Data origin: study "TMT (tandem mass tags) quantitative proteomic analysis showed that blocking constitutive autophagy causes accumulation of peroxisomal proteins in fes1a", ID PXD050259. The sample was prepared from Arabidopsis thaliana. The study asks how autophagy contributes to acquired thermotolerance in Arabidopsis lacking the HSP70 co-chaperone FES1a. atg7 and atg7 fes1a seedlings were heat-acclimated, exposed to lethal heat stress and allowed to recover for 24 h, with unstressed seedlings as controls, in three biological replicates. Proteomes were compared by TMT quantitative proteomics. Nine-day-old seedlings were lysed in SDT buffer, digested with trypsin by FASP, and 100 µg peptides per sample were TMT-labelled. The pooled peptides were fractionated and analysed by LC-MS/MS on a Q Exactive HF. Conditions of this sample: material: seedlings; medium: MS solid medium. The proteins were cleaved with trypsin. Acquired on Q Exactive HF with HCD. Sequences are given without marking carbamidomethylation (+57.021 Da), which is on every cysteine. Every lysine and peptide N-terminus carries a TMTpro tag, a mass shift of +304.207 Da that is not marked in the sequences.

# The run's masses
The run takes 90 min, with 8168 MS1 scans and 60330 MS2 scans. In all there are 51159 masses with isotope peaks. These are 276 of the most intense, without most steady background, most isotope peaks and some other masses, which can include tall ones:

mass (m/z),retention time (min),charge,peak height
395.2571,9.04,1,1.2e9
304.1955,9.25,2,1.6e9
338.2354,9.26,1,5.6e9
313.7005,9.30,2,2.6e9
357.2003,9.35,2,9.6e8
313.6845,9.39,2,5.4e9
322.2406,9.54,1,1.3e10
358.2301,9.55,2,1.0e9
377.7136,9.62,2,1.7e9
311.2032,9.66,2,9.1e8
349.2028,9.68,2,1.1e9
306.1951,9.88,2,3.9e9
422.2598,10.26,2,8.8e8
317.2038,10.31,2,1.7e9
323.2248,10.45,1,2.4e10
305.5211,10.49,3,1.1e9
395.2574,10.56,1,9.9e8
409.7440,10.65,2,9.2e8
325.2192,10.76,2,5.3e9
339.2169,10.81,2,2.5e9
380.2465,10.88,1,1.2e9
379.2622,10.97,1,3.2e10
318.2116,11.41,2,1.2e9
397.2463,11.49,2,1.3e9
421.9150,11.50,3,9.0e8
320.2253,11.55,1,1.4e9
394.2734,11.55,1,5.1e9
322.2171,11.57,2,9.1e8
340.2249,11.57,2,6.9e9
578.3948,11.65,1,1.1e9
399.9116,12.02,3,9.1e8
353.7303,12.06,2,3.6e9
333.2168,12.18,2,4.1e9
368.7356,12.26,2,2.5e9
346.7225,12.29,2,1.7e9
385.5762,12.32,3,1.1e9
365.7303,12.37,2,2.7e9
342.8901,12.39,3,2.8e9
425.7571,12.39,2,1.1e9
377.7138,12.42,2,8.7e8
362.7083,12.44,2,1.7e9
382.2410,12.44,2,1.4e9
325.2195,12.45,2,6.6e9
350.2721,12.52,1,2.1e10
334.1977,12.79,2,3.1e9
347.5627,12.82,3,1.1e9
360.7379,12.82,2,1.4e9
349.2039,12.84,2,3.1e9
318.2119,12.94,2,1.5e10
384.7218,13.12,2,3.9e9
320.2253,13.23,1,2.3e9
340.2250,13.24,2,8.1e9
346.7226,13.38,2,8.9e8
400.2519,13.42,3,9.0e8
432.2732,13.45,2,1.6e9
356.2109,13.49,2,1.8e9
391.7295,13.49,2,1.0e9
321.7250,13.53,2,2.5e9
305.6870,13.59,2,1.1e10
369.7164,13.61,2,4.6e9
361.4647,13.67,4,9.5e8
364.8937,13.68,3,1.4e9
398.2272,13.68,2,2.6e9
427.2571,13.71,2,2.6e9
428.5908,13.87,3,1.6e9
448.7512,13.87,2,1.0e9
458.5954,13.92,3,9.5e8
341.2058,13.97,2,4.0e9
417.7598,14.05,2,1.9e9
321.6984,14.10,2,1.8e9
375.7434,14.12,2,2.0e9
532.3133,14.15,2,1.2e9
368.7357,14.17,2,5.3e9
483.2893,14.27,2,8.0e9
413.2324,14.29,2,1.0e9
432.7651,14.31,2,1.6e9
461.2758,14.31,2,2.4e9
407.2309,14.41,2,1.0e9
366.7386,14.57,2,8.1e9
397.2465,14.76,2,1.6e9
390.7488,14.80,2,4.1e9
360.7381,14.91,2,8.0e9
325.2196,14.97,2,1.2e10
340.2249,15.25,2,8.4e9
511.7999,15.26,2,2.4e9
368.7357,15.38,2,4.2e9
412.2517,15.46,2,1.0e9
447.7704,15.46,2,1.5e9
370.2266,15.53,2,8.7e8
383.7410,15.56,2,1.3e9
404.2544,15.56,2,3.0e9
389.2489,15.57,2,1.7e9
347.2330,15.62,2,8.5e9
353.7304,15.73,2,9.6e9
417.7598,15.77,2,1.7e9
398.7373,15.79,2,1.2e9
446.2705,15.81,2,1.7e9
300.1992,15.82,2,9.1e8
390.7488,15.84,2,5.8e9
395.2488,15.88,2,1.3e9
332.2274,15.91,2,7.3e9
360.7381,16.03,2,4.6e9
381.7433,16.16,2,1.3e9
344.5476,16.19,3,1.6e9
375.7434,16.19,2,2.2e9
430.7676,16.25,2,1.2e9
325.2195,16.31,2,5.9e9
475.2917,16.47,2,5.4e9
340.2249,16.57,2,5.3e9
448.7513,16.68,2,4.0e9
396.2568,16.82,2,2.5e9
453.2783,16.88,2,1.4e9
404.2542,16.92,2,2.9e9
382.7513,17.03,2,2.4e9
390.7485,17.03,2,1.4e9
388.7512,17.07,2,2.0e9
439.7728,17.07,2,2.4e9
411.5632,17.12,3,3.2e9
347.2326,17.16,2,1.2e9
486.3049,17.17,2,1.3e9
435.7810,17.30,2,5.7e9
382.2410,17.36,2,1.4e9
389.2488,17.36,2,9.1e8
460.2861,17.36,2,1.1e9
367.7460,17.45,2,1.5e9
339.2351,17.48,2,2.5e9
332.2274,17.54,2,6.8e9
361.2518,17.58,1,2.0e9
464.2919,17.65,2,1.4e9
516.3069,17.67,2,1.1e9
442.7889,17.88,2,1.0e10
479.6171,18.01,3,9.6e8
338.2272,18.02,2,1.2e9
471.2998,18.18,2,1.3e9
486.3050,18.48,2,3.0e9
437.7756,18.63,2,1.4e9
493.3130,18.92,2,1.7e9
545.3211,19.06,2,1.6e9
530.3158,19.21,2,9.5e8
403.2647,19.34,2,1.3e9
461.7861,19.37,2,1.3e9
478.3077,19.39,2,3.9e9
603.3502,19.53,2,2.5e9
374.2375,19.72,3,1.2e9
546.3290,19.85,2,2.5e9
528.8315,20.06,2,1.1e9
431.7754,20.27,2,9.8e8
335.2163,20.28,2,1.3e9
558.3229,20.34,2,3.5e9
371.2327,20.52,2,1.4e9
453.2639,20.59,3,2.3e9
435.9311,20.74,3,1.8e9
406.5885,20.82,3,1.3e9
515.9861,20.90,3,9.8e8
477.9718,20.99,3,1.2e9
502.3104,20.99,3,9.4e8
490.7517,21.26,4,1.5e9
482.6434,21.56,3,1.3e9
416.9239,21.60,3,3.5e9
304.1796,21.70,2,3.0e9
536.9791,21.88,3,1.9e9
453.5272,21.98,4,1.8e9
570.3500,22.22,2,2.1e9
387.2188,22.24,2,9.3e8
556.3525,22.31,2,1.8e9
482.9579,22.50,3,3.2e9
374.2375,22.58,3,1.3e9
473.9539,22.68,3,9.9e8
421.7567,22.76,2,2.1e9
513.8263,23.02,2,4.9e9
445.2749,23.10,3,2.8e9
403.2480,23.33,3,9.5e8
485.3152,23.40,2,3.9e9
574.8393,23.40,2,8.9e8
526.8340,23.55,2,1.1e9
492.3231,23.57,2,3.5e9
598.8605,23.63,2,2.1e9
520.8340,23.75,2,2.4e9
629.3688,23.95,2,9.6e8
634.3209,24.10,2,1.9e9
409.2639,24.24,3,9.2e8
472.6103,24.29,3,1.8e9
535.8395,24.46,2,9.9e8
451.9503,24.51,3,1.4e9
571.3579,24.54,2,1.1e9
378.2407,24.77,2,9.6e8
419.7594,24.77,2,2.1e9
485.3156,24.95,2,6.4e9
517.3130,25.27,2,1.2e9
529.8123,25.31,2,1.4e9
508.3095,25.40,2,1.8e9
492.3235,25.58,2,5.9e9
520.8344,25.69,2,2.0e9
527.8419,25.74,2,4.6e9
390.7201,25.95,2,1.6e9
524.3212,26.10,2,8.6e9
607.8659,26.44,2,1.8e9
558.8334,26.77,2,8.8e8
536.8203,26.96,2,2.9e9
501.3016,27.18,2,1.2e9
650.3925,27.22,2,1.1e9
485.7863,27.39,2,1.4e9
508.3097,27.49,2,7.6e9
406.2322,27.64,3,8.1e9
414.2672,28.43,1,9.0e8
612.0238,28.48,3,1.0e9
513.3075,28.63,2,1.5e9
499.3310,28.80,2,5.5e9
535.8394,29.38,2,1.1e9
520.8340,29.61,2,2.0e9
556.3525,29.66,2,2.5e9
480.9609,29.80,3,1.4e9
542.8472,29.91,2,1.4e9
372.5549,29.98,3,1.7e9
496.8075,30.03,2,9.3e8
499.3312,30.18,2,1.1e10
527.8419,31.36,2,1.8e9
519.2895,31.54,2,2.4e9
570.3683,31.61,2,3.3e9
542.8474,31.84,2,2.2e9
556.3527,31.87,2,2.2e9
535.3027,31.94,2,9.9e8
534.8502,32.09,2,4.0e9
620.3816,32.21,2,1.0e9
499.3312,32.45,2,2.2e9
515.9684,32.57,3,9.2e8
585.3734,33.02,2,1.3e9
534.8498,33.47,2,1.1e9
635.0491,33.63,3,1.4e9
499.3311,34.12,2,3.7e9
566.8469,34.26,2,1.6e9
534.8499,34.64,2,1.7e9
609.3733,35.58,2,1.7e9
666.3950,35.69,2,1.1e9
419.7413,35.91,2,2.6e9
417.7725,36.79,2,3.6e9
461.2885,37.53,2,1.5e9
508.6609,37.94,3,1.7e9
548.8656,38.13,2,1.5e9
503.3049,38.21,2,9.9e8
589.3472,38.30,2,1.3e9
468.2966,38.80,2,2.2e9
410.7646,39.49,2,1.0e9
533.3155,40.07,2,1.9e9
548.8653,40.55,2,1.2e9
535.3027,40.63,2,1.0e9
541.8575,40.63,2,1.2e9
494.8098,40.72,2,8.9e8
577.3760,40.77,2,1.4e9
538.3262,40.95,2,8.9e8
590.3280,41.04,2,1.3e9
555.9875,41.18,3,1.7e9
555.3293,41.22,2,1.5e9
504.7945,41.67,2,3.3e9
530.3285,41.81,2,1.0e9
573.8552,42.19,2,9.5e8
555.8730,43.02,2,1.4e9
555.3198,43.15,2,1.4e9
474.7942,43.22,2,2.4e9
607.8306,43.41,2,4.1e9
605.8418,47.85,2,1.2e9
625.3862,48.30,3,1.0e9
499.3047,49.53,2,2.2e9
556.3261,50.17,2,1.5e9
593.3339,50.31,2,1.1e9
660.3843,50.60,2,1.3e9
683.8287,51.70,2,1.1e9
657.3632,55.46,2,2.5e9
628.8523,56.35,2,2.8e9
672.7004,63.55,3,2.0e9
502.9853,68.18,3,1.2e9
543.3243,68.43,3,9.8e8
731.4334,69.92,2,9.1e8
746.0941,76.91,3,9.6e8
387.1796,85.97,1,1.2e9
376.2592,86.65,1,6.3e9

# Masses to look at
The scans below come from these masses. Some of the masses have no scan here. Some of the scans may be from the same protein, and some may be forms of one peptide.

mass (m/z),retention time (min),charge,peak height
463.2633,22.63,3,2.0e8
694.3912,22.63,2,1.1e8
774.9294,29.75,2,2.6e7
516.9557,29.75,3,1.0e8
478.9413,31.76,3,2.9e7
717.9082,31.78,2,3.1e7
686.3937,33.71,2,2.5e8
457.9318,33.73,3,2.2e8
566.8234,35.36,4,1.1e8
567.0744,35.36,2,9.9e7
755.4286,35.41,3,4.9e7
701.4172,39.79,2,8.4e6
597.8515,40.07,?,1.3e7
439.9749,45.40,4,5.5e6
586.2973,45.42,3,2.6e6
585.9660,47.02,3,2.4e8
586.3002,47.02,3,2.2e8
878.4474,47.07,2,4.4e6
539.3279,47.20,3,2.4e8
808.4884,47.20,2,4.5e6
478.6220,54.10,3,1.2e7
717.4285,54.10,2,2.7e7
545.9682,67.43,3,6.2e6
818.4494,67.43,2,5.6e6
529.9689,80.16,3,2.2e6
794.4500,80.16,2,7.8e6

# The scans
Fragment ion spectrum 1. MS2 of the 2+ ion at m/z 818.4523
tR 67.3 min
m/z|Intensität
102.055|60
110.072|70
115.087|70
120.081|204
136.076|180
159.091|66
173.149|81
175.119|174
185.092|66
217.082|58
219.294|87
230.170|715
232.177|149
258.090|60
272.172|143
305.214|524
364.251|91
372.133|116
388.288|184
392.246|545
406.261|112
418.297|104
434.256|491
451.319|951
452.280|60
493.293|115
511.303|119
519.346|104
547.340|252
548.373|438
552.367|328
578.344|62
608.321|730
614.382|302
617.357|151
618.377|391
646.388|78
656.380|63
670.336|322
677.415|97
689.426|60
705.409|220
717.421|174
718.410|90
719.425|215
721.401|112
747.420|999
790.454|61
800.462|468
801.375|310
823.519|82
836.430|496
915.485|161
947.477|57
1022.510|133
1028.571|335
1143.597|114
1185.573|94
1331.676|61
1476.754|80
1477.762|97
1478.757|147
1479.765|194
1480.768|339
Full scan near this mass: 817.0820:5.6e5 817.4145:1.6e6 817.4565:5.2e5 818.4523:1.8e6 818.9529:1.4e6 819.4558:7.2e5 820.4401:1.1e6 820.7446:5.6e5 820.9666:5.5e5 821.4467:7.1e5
Best match: STN(+0.98)LDWYK (99%)
Labelled peaks: y1 (451.319); b3 (608.321); b1 (392.246); intact tag (305.214); b5 (836.430); y3 (800.462); y5 (1028.571); y2 (614.382); Imm-Y (136.076); y4 (915.485); b6 (1022.510); b2 (493.293); y6 (1143.597); b4 (721.401); b7 (1185.573); a1 (364.251); Imm-W (159.091)

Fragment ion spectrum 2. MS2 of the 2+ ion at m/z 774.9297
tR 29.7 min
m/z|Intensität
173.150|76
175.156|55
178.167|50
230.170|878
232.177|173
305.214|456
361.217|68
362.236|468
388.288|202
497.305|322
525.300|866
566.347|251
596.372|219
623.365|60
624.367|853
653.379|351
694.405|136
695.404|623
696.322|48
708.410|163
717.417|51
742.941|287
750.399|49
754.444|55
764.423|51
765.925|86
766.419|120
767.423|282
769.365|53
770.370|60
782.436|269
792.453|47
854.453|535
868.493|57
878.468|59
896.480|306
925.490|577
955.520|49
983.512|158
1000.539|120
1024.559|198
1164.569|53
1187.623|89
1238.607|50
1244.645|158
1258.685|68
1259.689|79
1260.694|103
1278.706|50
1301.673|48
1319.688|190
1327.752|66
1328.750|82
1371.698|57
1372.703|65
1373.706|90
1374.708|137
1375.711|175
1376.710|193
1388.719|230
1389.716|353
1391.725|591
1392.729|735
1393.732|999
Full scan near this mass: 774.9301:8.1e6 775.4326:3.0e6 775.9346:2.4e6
Best match: GYVASNSKD (99%)
Labelled peaks: b2 (525.300); b3 (624.367); b4 (695.404); y6 (925.490); y5 (854.453); b1 (362.236); intact tag (305.214); y3 (653.379); a2 (497.305); b6 (896.480); y4 (767.423); b5 (782.436); y2 (566.347); a3 (596.372); y7 (1024.559); b8^2 (708.410); b7 (983.512); precursor-17^2 (766.419); y8 (1187.623); precursor-18^2 (765.925); b6-18 (878.468); a5 (754.444); b5-18 (764.423); y4-17 (750.399); a7 (955.520)

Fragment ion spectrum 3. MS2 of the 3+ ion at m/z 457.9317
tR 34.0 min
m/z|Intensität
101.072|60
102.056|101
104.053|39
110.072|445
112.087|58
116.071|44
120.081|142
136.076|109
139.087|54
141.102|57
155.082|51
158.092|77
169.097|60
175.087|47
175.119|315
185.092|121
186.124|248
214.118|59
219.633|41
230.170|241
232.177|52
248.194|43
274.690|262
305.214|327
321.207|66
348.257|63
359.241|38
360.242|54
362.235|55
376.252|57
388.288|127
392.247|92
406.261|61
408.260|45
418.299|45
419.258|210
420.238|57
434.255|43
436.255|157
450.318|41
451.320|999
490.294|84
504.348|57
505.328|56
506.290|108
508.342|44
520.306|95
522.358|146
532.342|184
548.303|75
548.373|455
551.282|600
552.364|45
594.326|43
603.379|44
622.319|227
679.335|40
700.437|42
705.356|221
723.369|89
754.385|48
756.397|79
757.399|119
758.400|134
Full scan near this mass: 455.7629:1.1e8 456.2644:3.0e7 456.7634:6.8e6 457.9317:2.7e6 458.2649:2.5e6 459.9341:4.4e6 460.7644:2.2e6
Best match: MDATTPK (95%)
Labelled peaks: y1 (451.320); b2 (551.282); y2 (548.373); intact tag (305.214); y2^2 (274.690); b3 (622.319); b4-18 (705.356); b1 (436.255); b4 (723.369); a1 (408.260); a3 (594.326); Imm-M (104.053)

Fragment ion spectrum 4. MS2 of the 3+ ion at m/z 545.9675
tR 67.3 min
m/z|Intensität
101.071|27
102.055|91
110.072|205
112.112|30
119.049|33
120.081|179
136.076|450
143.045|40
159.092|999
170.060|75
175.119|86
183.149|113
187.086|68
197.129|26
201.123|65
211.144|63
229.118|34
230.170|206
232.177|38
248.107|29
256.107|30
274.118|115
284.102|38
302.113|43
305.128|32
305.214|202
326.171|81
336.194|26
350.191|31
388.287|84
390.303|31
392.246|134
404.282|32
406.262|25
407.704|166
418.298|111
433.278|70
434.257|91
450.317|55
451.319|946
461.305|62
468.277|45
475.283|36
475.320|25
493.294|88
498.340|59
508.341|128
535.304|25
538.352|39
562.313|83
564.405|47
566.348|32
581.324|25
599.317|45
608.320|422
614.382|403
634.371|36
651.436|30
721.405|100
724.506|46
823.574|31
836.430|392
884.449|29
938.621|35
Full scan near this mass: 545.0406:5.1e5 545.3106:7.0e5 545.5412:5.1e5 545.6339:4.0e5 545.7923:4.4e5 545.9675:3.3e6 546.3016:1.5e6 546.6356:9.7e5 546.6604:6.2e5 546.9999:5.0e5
The same neutral mass as scan 1, in a different charge state and at about the same time. Shared peaks include that scan's b1, b2, b3, b4, b5, y1 and y2.
Best match: STN(+0.98)LDWYK (99%)
Labelled peaks: Imm-W (159.092); y1 (451.319); Imm-Y (136.076); b3 (608.320); y2 (614.382); b5 (836.430); intact tag (305.214); b1 (392.246); internal DW-28 (274.118); b4 (721.405); b2 (493.294); internal N(+0.98)L-28 (201.123); internal DW (302.113); b2-18 (475.283); internal N(+0.98)L (229.118)

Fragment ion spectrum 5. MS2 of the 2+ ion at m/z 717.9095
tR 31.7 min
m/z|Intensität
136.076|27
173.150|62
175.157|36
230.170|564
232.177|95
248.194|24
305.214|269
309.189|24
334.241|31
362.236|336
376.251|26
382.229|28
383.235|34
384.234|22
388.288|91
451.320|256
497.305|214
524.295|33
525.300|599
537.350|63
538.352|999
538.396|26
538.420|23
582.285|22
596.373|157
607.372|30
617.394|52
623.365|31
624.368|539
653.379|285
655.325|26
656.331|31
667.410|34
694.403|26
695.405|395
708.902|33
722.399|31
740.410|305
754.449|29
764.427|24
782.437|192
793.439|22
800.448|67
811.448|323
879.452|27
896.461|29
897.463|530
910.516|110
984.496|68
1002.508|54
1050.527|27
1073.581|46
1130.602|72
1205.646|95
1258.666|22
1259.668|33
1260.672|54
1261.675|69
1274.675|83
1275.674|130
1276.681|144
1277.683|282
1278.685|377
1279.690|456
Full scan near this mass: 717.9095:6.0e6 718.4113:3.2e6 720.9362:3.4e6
Compared with scan 2, this peptide measures about 114.04 Da lighter. Shared peaks include scan 2's b1, b2, b3, b4 and b5. Moved by the same mass: scan 2's y4 to 653.379 (y3 here), y5 to 740.410 (y4 here), y6 to 811.448 (y5 here), y7 to 910.516 (y6 here), y8 to 1073.581 (y7 here).
Best match: GYVASN(+0.98)SK (99%)
Labelled peaks: y2 (538.352); b2 (525.300); b3 (624.368); b6 (897.463); b4 (695.405); b1 (362.236); y5 (811.448); y4 (740.410); y3 (653.379); intact tag (305.214); y1 (451.320); a2 (497.305); b5 (782.437); a3 (596.373); y6 (910.516); b7 (984.496); y7 (1073.581); a4 (667.410); precursor-18^2 (708.902); y4-18 (722.399); a1 (334.241); b6-18 (879.452); Imm-Y (136.076); b5-18 (764.427); y5-18 (793.439)

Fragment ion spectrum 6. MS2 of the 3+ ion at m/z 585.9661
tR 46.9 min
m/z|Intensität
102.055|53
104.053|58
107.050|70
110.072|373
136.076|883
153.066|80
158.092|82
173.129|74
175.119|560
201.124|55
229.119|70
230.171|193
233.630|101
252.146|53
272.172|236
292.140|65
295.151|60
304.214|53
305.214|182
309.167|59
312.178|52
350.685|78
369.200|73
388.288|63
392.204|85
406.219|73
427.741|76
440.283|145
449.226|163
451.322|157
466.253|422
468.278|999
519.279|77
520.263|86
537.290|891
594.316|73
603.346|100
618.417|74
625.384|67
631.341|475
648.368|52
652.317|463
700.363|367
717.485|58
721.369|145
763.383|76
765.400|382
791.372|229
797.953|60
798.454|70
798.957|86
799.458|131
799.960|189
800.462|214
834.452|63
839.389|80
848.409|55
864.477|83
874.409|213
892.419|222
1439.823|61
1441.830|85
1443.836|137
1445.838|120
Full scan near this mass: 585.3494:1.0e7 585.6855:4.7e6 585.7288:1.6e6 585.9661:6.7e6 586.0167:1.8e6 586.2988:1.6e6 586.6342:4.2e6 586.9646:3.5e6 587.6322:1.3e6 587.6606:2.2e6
Best match: YYCTVIDAPGHR (99%)
Labelled peaks: b1 (468.278); y5 (537.290); Imm-Y (136.076); y1 (175.119); b2 (631.341); y6 (652.317); y4 (466.253); y7 (765.400); Imm-H (110.072); b3 (791.372); b4 (892.419); b4-18 (874.409); intact tag (305.214); y4-17 (449.226); a1 (440.283); y4^2 (233.630); a2 (603.346); y5-17 (520.263); y8 (864.477); y1-17 (158.092); a3 (763.383); internal TV-28 (173.129); y3 (369.200); internal ID (229.119); internal PGH (292.140); y2-17 (295.151); internal TV (201.124); y2 (312.178)

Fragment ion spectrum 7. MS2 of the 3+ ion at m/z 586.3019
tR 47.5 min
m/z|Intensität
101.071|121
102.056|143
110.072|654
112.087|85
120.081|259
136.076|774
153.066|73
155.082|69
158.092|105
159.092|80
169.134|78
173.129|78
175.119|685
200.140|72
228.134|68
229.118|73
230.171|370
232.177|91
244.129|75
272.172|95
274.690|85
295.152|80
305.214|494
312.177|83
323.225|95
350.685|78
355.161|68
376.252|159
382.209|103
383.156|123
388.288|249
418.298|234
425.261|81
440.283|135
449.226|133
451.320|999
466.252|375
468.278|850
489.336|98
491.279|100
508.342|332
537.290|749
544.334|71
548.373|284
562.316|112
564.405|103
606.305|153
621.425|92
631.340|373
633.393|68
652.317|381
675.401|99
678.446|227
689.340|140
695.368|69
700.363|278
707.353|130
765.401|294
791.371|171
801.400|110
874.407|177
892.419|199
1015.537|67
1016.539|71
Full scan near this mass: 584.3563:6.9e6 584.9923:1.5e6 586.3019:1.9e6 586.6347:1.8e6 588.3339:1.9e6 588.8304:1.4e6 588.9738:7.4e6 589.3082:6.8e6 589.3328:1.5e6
Best match: YYCTVIDAPGHR at M+1 (99%)
Labelled peaks: b1 (468.278); Imm-Y (136.076); y5 (537.290); y1 (175.119); Imm-H (110.072); intact tag (305.214); y6 (652.317); y4 (466.252); b2 (631.340); y7 (765.401); b4 (892.419); b4-18 (874.407); b3 (791.371); a1 (440.283); y4-17 (449.226); y1-17 (158.092); Imm-R-17 (112.087); y2 (312.177); y2-17 (295.152); internal ID (229.118); internal PG (155.082)

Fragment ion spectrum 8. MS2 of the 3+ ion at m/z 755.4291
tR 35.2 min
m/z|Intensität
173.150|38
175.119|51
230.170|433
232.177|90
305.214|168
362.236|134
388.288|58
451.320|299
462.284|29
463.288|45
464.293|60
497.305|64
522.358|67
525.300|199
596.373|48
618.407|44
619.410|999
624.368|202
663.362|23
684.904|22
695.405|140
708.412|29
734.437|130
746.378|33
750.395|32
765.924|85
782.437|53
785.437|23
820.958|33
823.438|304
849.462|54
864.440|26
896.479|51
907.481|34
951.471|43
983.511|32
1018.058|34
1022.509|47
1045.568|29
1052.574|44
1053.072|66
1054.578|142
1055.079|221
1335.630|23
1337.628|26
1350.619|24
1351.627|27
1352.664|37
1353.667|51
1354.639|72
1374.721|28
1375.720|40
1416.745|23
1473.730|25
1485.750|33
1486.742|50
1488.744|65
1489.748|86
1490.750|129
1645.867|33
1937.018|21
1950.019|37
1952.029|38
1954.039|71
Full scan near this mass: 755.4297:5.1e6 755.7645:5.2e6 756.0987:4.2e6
Against scan 2, this peptide measures about 715.42 Da heavier. Shared peaks include scan 2's b1, b2, b3, b4, b5, b6, b7 and b8^2.
Best match: GYVASNSKDDPAK (99%)
Labelled peaks: y3 (619.410); b10^2 (823.438); y1 (451.320); b3 (624.368); b2 (525.300); intact tag (305.214); b4 (695.405); b1 (362.236); y4 (734.437); b9^2 (765.924); y2 (522.358); a2 (497.305); y5 (849.462); b5 (782.437); b6 (896.479); a3 (596.373); b12^2 (907.481); y10^2 (820.958); b10 (1645.867); b7 (983.511); internal SKDD (750.395); b8^2 (708.412); internal KDD (663.362); y9^2 (785.437); y7^2 (684.904)

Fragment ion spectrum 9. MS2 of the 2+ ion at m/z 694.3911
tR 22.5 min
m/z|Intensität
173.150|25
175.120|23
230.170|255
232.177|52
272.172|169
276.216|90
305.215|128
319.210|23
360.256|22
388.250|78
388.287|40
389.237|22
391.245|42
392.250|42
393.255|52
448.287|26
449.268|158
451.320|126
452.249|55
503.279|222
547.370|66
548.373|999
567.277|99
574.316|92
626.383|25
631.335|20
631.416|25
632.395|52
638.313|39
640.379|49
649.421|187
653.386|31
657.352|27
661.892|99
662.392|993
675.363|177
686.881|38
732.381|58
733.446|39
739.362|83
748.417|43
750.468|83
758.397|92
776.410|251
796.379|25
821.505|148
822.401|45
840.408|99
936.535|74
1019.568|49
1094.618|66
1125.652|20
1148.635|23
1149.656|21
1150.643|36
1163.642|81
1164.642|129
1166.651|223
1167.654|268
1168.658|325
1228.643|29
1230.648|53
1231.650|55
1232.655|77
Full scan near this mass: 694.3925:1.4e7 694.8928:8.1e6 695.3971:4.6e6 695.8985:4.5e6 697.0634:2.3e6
Relative to scan 3, the neutral mass is about 15.99 Da heavier. The peaks in common include that scan's y1 and y2. Shifted by that mass: scan 3's b1 to 452.249, b2 to 567.277, b3 to 638.313, b4 to 739.362.
Best match: M(+15.99)DATTPK (99%)
Labelled peaks: y2 (548.373); precursor-64^2 (662.392); b5-64 (776.410); b2-64 (503.279); y3 (649.421); b4-64 (675.363); y5 (821.505); intact tag (305.215); y1 (451.320); b5 (840.408); b2 (567.277); b3-64 (574.316); b4 (739.362); y4 (750.468); y6 (936.535); b1 (452.249); y3-17 (632.395); b5-18 (822.401); y4-17 (733.446); b3 (638.313); y3-18 (631.416)

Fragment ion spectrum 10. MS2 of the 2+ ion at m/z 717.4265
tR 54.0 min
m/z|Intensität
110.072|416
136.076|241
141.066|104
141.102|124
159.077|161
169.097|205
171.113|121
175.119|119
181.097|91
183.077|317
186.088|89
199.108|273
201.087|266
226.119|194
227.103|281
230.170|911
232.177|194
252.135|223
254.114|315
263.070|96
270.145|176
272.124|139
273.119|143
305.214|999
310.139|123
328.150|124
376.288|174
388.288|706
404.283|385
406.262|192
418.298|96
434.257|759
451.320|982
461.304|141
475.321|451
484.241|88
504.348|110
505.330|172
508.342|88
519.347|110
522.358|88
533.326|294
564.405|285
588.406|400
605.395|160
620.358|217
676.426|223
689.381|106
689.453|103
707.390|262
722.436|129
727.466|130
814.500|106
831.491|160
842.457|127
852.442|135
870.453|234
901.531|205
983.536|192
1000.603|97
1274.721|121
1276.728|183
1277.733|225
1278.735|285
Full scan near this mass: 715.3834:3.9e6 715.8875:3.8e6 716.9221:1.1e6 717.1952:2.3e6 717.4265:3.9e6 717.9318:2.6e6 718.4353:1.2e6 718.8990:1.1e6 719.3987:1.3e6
Best match: EVSSYLK (99%)
Labelled peaks: intact tag (305.214); y1 (451.320); b1 (434.257); b2 (533.326); y2 (564.405); b4 (707.390); Imm-Y (136.076); b5 (870.453); b3 (620.358); y5 (901.531); a1 (406.262); b6 (983.536); a2 (505.330); b5-18 (852.442); y3 (727.466); a5 (842.457); y4 (814.500); b4-18 (689.381); y6 (1000.603)

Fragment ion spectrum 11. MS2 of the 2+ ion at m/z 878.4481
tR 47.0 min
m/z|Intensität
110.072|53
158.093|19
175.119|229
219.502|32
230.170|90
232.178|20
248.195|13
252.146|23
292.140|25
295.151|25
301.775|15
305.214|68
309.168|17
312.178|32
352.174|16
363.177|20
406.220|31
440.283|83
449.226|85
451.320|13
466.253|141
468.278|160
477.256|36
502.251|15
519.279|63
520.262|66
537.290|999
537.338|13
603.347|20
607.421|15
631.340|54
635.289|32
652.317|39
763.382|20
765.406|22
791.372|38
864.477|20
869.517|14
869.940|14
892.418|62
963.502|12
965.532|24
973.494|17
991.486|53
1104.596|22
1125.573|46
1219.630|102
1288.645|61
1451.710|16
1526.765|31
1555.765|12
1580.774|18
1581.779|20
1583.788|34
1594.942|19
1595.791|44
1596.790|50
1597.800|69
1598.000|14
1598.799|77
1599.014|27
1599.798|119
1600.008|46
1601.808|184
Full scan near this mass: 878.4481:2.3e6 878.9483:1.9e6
Same neutral mass as scan 6, at another charge and at about the same time. Recurring here: that scan's b4, y1, y2, y4, y5, y6, y7 and y8.
Best match: YYCTVIDAPGHR (99%)
Labelled peaks: y5 (537.290); y1 (175.119); b1 (468.278); y4 (466.253); y4-17 (449.226); a1 (440.283); intact tag (305.214); y5-17 (520.262); b4 (892.418); b2 (631.340); b5 (991.486); Imm-H (110.072); y6 (652.317); b3 (791.372); y6-17 (635.289); y2 (312.178); internal PGH (292.140); y2-17 (295.151); y7 (765.406); a3 (763.382); internal APGH (363.177); a2 (603.347); b11 (1581.779); y8 (864.477); y1-17 (158.093); y3-17 (352.174); precursor-17^2 (869.940)

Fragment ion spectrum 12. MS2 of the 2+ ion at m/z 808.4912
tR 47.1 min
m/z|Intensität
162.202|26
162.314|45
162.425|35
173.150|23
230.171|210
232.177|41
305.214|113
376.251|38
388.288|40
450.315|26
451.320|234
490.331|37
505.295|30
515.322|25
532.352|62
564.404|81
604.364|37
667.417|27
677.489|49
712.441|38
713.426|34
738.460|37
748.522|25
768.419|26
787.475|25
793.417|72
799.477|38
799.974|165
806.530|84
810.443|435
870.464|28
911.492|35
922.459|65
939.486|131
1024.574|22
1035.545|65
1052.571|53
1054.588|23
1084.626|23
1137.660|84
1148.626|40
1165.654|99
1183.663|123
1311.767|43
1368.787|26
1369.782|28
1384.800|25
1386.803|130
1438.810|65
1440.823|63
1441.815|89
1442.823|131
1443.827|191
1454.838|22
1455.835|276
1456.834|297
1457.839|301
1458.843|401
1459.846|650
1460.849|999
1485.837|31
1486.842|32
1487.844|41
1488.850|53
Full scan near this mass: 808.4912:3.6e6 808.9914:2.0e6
Best match: ARYDEIIK (99%)
Labelled peaks: b4 (810.443); y1 (451.320); precursor-17^2 (799.974); b5 (939.486); intact tag (305.214); b7 (1165.654); a7 (1137.660); y4 (806.530); y2 (564.404); b4-17 (793.417); b6-17 (1035.545); b5-17 (922.459); b2 (532.352); b6 (1052.571); y3 (677.489); b7-17 (1148.626); b1 (376.251); precursor-18^2 (799.477); a5 (911.492); a3 (667.417); b2-17 (515.322); y6 (1084.626); a6 (1024.574)

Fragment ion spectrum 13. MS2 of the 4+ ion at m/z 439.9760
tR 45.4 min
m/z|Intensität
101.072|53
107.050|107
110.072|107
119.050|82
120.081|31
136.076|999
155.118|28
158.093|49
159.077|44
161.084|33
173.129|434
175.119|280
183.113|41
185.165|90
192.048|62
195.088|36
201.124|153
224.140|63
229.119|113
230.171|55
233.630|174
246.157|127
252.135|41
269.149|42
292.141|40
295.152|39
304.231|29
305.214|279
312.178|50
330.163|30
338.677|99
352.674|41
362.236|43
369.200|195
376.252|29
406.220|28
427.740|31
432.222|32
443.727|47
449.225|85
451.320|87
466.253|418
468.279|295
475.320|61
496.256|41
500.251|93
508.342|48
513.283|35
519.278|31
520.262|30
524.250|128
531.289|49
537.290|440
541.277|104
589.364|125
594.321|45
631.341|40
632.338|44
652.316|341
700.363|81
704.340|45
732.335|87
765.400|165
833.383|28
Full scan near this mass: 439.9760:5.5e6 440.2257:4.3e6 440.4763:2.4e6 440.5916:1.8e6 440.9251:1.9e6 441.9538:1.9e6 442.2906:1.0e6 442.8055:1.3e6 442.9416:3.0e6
Best match: YYCTVIDAPGHR at M+1 (99%)
Labelled peaks: Imm-Y (136.076); y5 (537.290); internal TV-28 (173.129); y4 (466.253); y6 (652.316); b1 (468.279); y1 (175.119); intact tag (305.214); y3 (369.200); y4^2 (233.630); y7 (765.400); internal TV (201.124); internal ID (229.119); Imm-H (110.072); y4-17 (449.225); y2 (312.178); y1-17 (158.093); b2 iso1 (632.338); y5^2 (269.149); internal TV-18 (183.113); internal PGH (292.141); b2 (631.341); y2-17 (295.152); internal GH (195.088); y5-17 (520.262)

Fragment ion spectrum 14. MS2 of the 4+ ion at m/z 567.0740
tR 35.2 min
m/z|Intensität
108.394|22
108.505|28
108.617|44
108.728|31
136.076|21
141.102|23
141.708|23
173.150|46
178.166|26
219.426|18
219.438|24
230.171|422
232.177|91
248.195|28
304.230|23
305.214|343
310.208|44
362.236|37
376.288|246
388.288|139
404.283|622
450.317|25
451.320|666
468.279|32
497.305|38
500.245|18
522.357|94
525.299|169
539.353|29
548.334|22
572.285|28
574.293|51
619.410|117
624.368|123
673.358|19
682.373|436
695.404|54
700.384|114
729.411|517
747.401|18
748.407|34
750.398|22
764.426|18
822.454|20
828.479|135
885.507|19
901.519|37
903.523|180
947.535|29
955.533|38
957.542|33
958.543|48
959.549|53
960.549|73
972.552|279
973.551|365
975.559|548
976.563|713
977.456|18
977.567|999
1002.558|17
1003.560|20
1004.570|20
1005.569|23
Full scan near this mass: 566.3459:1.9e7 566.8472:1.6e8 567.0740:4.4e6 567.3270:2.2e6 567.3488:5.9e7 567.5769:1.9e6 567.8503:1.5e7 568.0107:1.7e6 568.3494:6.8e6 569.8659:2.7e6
Best match: GYVASNSKDDPAK at M+1 (98%)
Labelled peaks: y1 (451.320); intact tag (305.214); b2 (525.299); b3 (624.368); y3 (619.410); y2 (522.357); b4 (695.404); y3^2 (310.208); a2 (497.305); b1 (362.236); Imm-Y (136.076); b5-18 (764.426)

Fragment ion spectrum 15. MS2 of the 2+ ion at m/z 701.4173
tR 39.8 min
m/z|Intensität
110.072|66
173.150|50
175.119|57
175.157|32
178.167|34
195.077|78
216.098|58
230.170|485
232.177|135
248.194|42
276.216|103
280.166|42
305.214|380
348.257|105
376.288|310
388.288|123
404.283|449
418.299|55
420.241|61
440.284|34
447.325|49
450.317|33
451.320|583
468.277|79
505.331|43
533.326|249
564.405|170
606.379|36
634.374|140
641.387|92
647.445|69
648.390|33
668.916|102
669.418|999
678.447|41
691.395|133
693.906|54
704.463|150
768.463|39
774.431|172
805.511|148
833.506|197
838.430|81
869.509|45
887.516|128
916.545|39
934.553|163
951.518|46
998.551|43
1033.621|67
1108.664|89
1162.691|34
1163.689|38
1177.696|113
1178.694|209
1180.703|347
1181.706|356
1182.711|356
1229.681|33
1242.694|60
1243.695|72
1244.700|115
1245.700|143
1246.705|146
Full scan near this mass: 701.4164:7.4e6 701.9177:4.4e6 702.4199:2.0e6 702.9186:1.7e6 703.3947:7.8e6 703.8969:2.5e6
Best match: VETGM(+15.99)IK (99%)
Labelled peaks: precursor-64^2 (669.418); y1 (451.320); b1 (404.283); intact tag (305.214); a1 (376.288); b2 (533.326); b5-64 (774.431); y2 (564.405); y6-64 (934.553); y4-64 (704.463); y5-64 (805.511); b3 (634.374); b4 (691.395); b6-64 (887.516); b5 (838.430); y3-64 (647.445); b6 (951.518); y5 (869.509); a2 (505.331); y6 (998.551); y4 (768.463); a3 (606.379)

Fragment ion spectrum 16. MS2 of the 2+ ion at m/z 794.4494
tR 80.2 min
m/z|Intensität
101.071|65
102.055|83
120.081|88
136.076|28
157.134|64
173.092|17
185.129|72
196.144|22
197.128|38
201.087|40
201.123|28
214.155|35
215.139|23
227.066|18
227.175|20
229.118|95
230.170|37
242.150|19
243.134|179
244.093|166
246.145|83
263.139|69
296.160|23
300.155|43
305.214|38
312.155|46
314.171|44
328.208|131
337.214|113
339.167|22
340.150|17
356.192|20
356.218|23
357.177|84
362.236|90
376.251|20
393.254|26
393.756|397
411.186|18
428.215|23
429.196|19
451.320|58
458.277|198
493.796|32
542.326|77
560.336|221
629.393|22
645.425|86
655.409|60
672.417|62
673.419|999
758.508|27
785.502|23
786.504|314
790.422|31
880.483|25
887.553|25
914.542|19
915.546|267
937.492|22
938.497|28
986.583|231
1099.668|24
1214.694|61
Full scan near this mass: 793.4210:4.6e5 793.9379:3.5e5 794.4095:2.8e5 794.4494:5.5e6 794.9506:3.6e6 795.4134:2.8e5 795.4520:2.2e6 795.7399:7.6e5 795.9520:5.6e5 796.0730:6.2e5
Best match: GPTLLEALDQIN (99%)
Labelled peaks: b4 (673.419); b5 (786.504); b6 (915.546); b7 (986.583); b3 (560.336); internal LE (243.134); internal DQ (244.093); y2-17 (229.118); b1 (362.236); a4 (645.425); y3-17 (357.177); y2 (246.145); Imm-E (102.055); b3-18 (542.326); internal AL (185.129); Imm-Q (101.071); internal AL-28 (157.134); b9 (1214.694); b4-18 (655.409); internal LEA (314.171); internal ALD (300.155); internal EA (201.087); internal TL-18 (197.128); intact tag (305.214); internal QI-28 (214.155); a5 (758.508); a6 (887.553); b8 (1099.668); internal LLE (356.218); internal LEA-18 (296.160); internal TL (215.139); internal ALDQ (428.215); y3-18 (356.192); internal LL (227.175); internal EALD (429.196); internal QI (242.150); internal EA-28 (173.092)

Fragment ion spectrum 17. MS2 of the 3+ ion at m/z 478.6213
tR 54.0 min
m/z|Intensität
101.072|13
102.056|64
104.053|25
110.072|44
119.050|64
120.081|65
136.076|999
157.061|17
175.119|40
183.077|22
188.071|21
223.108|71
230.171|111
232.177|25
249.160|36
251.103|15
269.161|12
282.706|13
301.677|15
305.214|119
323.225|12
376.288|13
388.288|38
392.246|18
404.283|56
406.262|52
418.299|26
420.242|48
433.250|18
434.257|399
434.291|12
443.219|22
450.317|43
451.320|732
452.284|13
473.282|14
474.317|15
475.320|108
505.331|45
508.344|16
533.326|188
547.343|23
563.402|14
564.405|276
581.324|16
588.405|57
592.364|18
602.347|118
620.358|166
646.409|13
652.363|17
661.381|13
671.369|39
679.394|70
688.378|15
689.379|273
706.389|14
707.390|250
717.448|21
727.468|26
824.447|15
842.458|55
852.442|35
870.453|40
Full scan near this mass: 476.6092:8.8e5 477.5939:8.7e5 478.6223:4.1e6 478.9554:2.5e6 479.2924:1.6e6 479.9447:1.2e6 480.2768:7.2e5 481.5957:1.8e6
Same neutral mass as scan 10, in a different charge state and at about the same time. Recurring here: that scan's b1, b2, b3, b4, b5, y1, y2 and y3.
Best match: EVSSYLK (98%)
Labelled peaks: Imm-Y (136.076); y1 (451.320); b1 (434.257); y2 (564.405); b4-18 (689.379); b4 (707.390); b2 (533.326); b3 (620.358); intact tag (305.214); b3-18 (602.347); internal SY-28 (223.108); a4 (679.394); Imm-E (102.056); a5 (842.458); a1 (406.262); a2 (505.331); b5 (870.453); b5-18 (852.442); y3 (727.468); a3 (592.364); internal SY (251.103); y2^2 (282.706); y1-17 (434.291)

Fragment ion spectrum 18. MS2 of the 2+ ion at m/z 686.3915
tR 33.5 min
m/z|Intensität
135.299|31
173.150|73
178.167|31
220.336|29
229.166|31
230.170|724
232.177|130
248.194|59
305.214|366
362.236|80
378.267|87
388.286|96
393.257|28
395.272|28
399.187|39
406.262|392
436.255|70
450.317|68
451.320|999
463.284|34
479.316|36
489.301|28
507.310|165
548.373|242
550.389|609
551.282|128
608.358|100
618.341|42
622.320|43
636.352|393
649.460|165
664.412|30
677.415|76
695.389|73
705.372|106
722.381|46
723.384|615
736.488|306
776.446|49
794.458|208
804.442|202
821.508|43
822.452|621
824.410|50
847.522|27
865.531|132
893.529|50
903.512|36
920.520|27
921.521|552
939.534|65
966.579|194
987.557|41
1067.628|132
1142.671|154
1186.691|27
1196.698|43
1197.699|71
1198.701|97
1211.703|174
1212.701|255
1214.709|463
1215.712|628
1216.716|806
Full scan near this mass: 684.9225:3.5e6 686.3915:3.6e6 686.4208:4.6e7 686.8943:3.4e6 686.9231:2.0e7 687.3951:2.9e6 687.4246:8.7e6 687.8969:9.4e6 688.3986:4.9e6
Same neutral mass as scan 3, in a different charge state. The peaks in common include that scan's b1, b2, b3, y1 and y2.
Best match: MDATTPK (90%)
Labelled peaks: y1 (451.320); intact tag (305.214); y2 (548.373); b2 (551.282); b1 (436.255); b5 (824.410); y5 (821.508); b3 (622.320)
Probably mixed in: TTESVVK (2+), giving b2 (507.310); y2 (550.389); b3 (636.352); y3 (649.460); b4 (723.384); y4 (736.488); b5 (822.452); y5 (865.531); b6 (921.521); y6 (966.579)

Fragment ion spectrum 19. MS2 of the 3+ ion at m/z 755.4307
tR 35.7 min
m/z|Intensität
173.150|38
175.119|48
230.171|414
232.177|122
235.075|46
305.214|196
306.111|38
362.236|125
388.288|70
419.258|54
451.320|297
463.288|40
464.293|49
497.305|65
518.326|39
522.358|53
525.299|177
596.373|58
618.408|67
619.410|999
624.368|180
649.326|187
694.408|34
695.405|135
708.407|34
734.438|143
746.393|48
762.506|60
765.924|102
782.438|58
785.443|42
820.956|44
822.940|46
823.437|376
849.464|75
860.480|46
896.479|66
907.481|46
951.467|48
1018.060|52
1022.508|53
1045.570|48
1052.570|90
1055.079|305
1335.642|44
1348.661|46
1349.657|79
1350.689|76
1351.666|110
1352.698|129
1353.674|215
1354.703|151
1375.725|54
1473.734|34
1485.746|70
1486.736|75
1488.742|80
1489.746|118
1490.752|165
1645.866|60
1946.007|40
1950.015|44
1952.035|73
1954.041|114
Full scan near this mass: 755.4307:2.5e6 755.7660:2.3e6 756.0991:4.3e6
The same precursor as scan 8. Shared peaks include scan 8's b12^2, y1, y2, y3, y4, y5, y9^2 and y10^2.
Best match: GYVASNSKDDPAK (99%)
Labelled peaks: y3 (619.410); b10^2 (823.437); y1 (451.320); intact tag (305.214); b3 (624.368); b2 (525.299); y4 (734.438); b4 (695.405); b1 (362.236); b9^2 (765.924); y5 (849.464); b6 (896.479); a2 (497.305); b10 (1645.866); b5 (782.438); a3 (596.373); y2 (522.358); b12^2 (907.481); y10^2 (820.956); y9^2 (785.443); b8^2 (708.407)

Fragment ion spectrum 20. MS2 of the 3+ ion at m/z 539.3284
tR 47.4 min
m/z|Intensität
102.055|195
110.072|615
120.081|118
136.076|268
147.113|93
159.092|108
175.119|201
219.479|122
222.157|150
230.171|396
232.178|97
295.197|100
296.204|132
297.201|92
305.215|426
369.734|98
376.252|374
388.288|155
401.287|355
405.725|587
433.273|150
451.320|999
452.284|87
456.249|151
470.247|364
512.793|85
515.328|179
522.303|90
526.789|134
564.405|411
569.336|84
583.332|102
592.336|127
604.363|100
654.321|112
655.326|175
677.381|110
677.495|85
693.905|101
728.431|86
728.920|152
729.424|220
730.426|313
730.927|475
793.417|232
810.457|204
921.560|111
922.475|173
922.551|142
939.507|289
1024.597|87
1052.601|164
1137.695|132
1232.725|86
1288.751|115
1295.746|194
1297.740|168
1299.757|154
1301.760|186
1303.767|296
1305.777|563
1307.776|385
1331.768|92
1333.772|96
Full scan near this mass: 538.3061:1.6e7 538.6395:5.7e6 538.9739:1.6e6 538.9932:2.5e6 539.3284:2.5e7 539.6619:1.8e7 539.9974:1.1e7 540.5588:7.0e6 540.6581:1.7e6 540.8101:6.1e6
Same neutral mass as scan 12, in a different charge state and at about the same time. Shared peaks include that scan's b1, y1, y2 and y3.
Best match: ARYDEIIK (99%)
Labelled peaks: y1 (451.320); b4^2 (405.725); intact tag (305.215); y2 (564.405); b1 (376.252); b5^2 (470.247); Imm-Y (136.076); b4-17 (793.417); Imm-E (102.055); b2-17 (515.328); b6^2 (526.789); y5 (921.560); b7^2 (583.332); y3 (677.495)

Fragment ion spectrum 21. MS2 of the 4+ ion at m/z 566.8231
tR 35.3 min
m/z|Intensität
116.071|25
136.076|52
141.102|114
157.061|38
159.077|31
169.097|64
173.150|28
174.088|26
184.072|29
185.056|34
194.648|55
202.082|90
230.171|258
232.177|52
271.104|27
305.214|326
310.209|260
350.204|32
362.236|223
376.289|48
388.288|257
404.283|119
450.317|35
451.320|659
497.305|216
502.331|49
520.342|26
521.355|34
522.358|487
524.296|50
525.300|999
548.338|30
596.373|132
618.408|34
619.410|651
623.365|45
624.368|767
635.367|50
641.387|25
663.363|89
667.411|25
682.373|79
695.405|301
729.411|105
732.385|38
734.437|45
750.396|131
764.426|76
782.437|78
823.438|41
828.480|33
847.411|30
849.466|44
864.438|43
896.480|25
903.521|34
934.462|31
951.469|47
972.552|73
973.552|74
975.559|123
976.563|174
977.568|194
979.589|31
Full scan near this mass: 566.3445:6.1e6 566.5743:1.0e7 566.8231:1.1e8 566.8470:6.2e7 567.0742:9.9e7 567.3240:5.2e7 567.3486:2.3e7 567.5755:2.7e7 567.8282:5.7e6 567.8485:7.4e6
Same neutral mass as scan 8, in a different charge state and at about the same time. Shared peaks include scan 8's b5, b6, b10^2, y1, y2, y3, y4 and y5.
Best match: GYVASNSKDDPAK (99%)
Labelled peaks: b2 (525.300); b3 (624.368); y1 (451.320); y3 (619.410); y2 (522.358); intact tag (305.214); b4 (695.405); y3^2 (310.209); b1 (362.236); a2 (497.305); a3 (596.373); internal SKDD (750.396); internal PA-28 (141.102); internal SN (202.082); internal KDD (663.363); b5 (782.437); b5-18 (764.426); internal PA (169.097); Imm-Y (136.076); internal SKD (635.367); internal SK-18 (502.331); y4 (734.437); y5 (849.466); b10^2 (823.438); internal AS (159.077); internal KD (548.338); internal SN-18 (184.072); internal SN-28 (174.088); internal SK (520.342); y6^2 (641.387); a4 (667.411); b6 (896.480)

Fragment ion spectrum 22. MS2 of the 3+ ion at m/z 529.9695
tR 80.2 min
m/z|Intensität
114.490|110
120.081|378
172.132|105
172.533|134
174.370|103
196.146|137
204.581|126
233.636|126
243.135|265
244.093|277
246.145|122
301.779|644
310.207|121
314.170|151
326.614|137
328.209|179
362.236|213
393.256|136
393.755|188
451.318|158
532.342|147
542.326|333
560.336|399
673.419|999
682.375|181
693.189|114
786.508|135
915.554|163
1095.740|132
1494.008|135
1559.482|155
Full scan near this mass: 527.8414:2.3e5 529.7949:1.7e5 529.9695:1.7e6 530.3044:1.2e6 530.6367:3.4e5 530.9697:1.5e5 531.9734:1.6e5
The same neutral mass as scan 16, in a different charge state and at about the same time. The peaks in common include that scan's b1, b3, b4, b5, b6 and y2.
Best match: GPTLLEALDQIN (99%)
Labelled peaks: b4 (673.419); b3 (560.336); b3-18 (542.326); b1 (362.236); b6 (915.554); internal LEA (314.170); a3 (532.342); b5 (786.508); y2 (246.145)

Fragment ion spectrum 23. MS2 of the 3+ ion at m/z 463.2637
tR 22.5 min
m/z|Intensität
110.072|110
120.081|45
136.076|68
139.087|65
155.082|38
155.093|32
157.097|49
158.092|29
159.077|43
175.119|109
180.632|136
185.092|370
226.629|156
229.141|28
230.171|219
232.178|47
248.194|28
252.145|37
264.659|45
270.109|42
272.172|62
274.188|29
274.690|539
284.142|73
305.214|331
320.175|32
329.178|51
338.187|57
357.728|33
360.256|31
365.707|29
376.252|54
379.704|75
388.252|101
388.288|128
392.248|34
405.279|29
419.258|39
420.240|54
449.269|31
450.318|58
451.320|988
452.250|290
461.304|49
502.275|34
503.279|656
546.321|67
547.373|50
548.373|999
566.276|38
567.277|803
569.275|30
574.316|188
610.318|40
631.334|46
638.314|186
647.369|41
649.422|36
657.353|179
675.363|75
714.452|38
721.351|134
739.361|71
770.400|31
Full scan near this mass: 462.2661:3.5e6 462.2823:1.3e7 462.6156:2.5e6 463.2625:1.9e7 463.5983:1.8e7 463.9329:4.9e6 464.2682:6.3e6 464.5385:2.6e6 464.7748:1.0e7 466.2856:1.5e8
The same neutral mass as scan 9, in a different charge state and at about the same time. The peaks in common include scan 9's b1, b2, b3, b4, y1, y2 and y3.
Best match: M(+15.99)DATTPK (99%)
Labelled peaks: y2 (548.373); y1 (451.320); b2 (567.277); b2-64 (503.279); y2^2 (274.690); intact tag (305.214); b1 (452.250); b3-64 (574.316); b3 (638.314); b4-18 (721.351); b4-64 (675.363); b4 (739.361); a3 (610.318); y3 (649.422)

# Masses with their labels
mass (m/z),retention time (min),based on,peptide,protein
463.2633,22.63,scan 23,M(+15.99)DATTPK,A1
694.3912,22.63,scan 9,M(+15.99)DATTPK,A1
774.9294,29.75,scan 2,GYVASNSKD,A1
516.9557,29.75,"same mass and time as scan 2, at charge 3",GYVASNSKD,A1
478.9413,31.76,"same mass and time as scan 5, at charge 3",GYVASN(+0.98)SK,A1
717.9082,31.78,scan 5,GYVASN(+0.98)SK,A1
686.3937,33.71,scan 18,MDATTPK,A1
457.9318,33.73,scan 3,MDATTPK,A1
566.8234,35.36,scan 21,GYVASNSKDDPAK,A1
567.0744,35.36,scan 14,GYVASNSKDDPAK at M+1,A1
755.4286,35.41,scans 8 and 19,GYVASNSKDDPAK,A1
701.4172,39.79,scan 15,VETGM(+15.99)IK,A1
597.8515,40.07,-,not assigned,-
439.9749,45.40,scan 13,YYCTVIDAPGHR at M+1,A1
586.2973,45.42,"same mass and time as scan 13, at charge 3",YYCTVIDAPGHR at M+1,A1
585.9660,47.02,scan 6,YYCTVIDAPGHR,A1
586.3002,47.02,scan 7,YYCTVIDAPGHR at M+1,A1
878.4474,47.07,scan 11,YYCTVIDAPGHR,A1
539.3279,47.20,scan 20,ARYDEIIK,A1
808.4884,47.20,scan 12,ARYDEIIK,A1
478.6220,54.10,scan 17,EVSSYLK,A1
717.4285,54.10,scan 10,EVSSYLK,A1
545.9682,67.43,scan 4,STN(+0.98)LDWYK,A1
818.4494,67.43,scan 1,STN(+0.98)LDWYK,A1
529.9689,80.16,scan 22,GPTLLEALDQIN,A1
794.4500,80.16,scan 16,GPTLLEALDQIN,A1

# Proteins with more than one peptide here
- Scans 1, 2, 3, 4, 5, 6, 7, 8, 9, 10, 11, 12, 13, 14, 15, 16, 17, 18, 19, 20, 21, 22 and 23: 10 peptides of Elongation factor 1-alpha 1 (A1, P0DH99). These scans cover residues 85-96, 155-161, 165-179, 205-224, 255-261 and 311-323 of its 449 residues.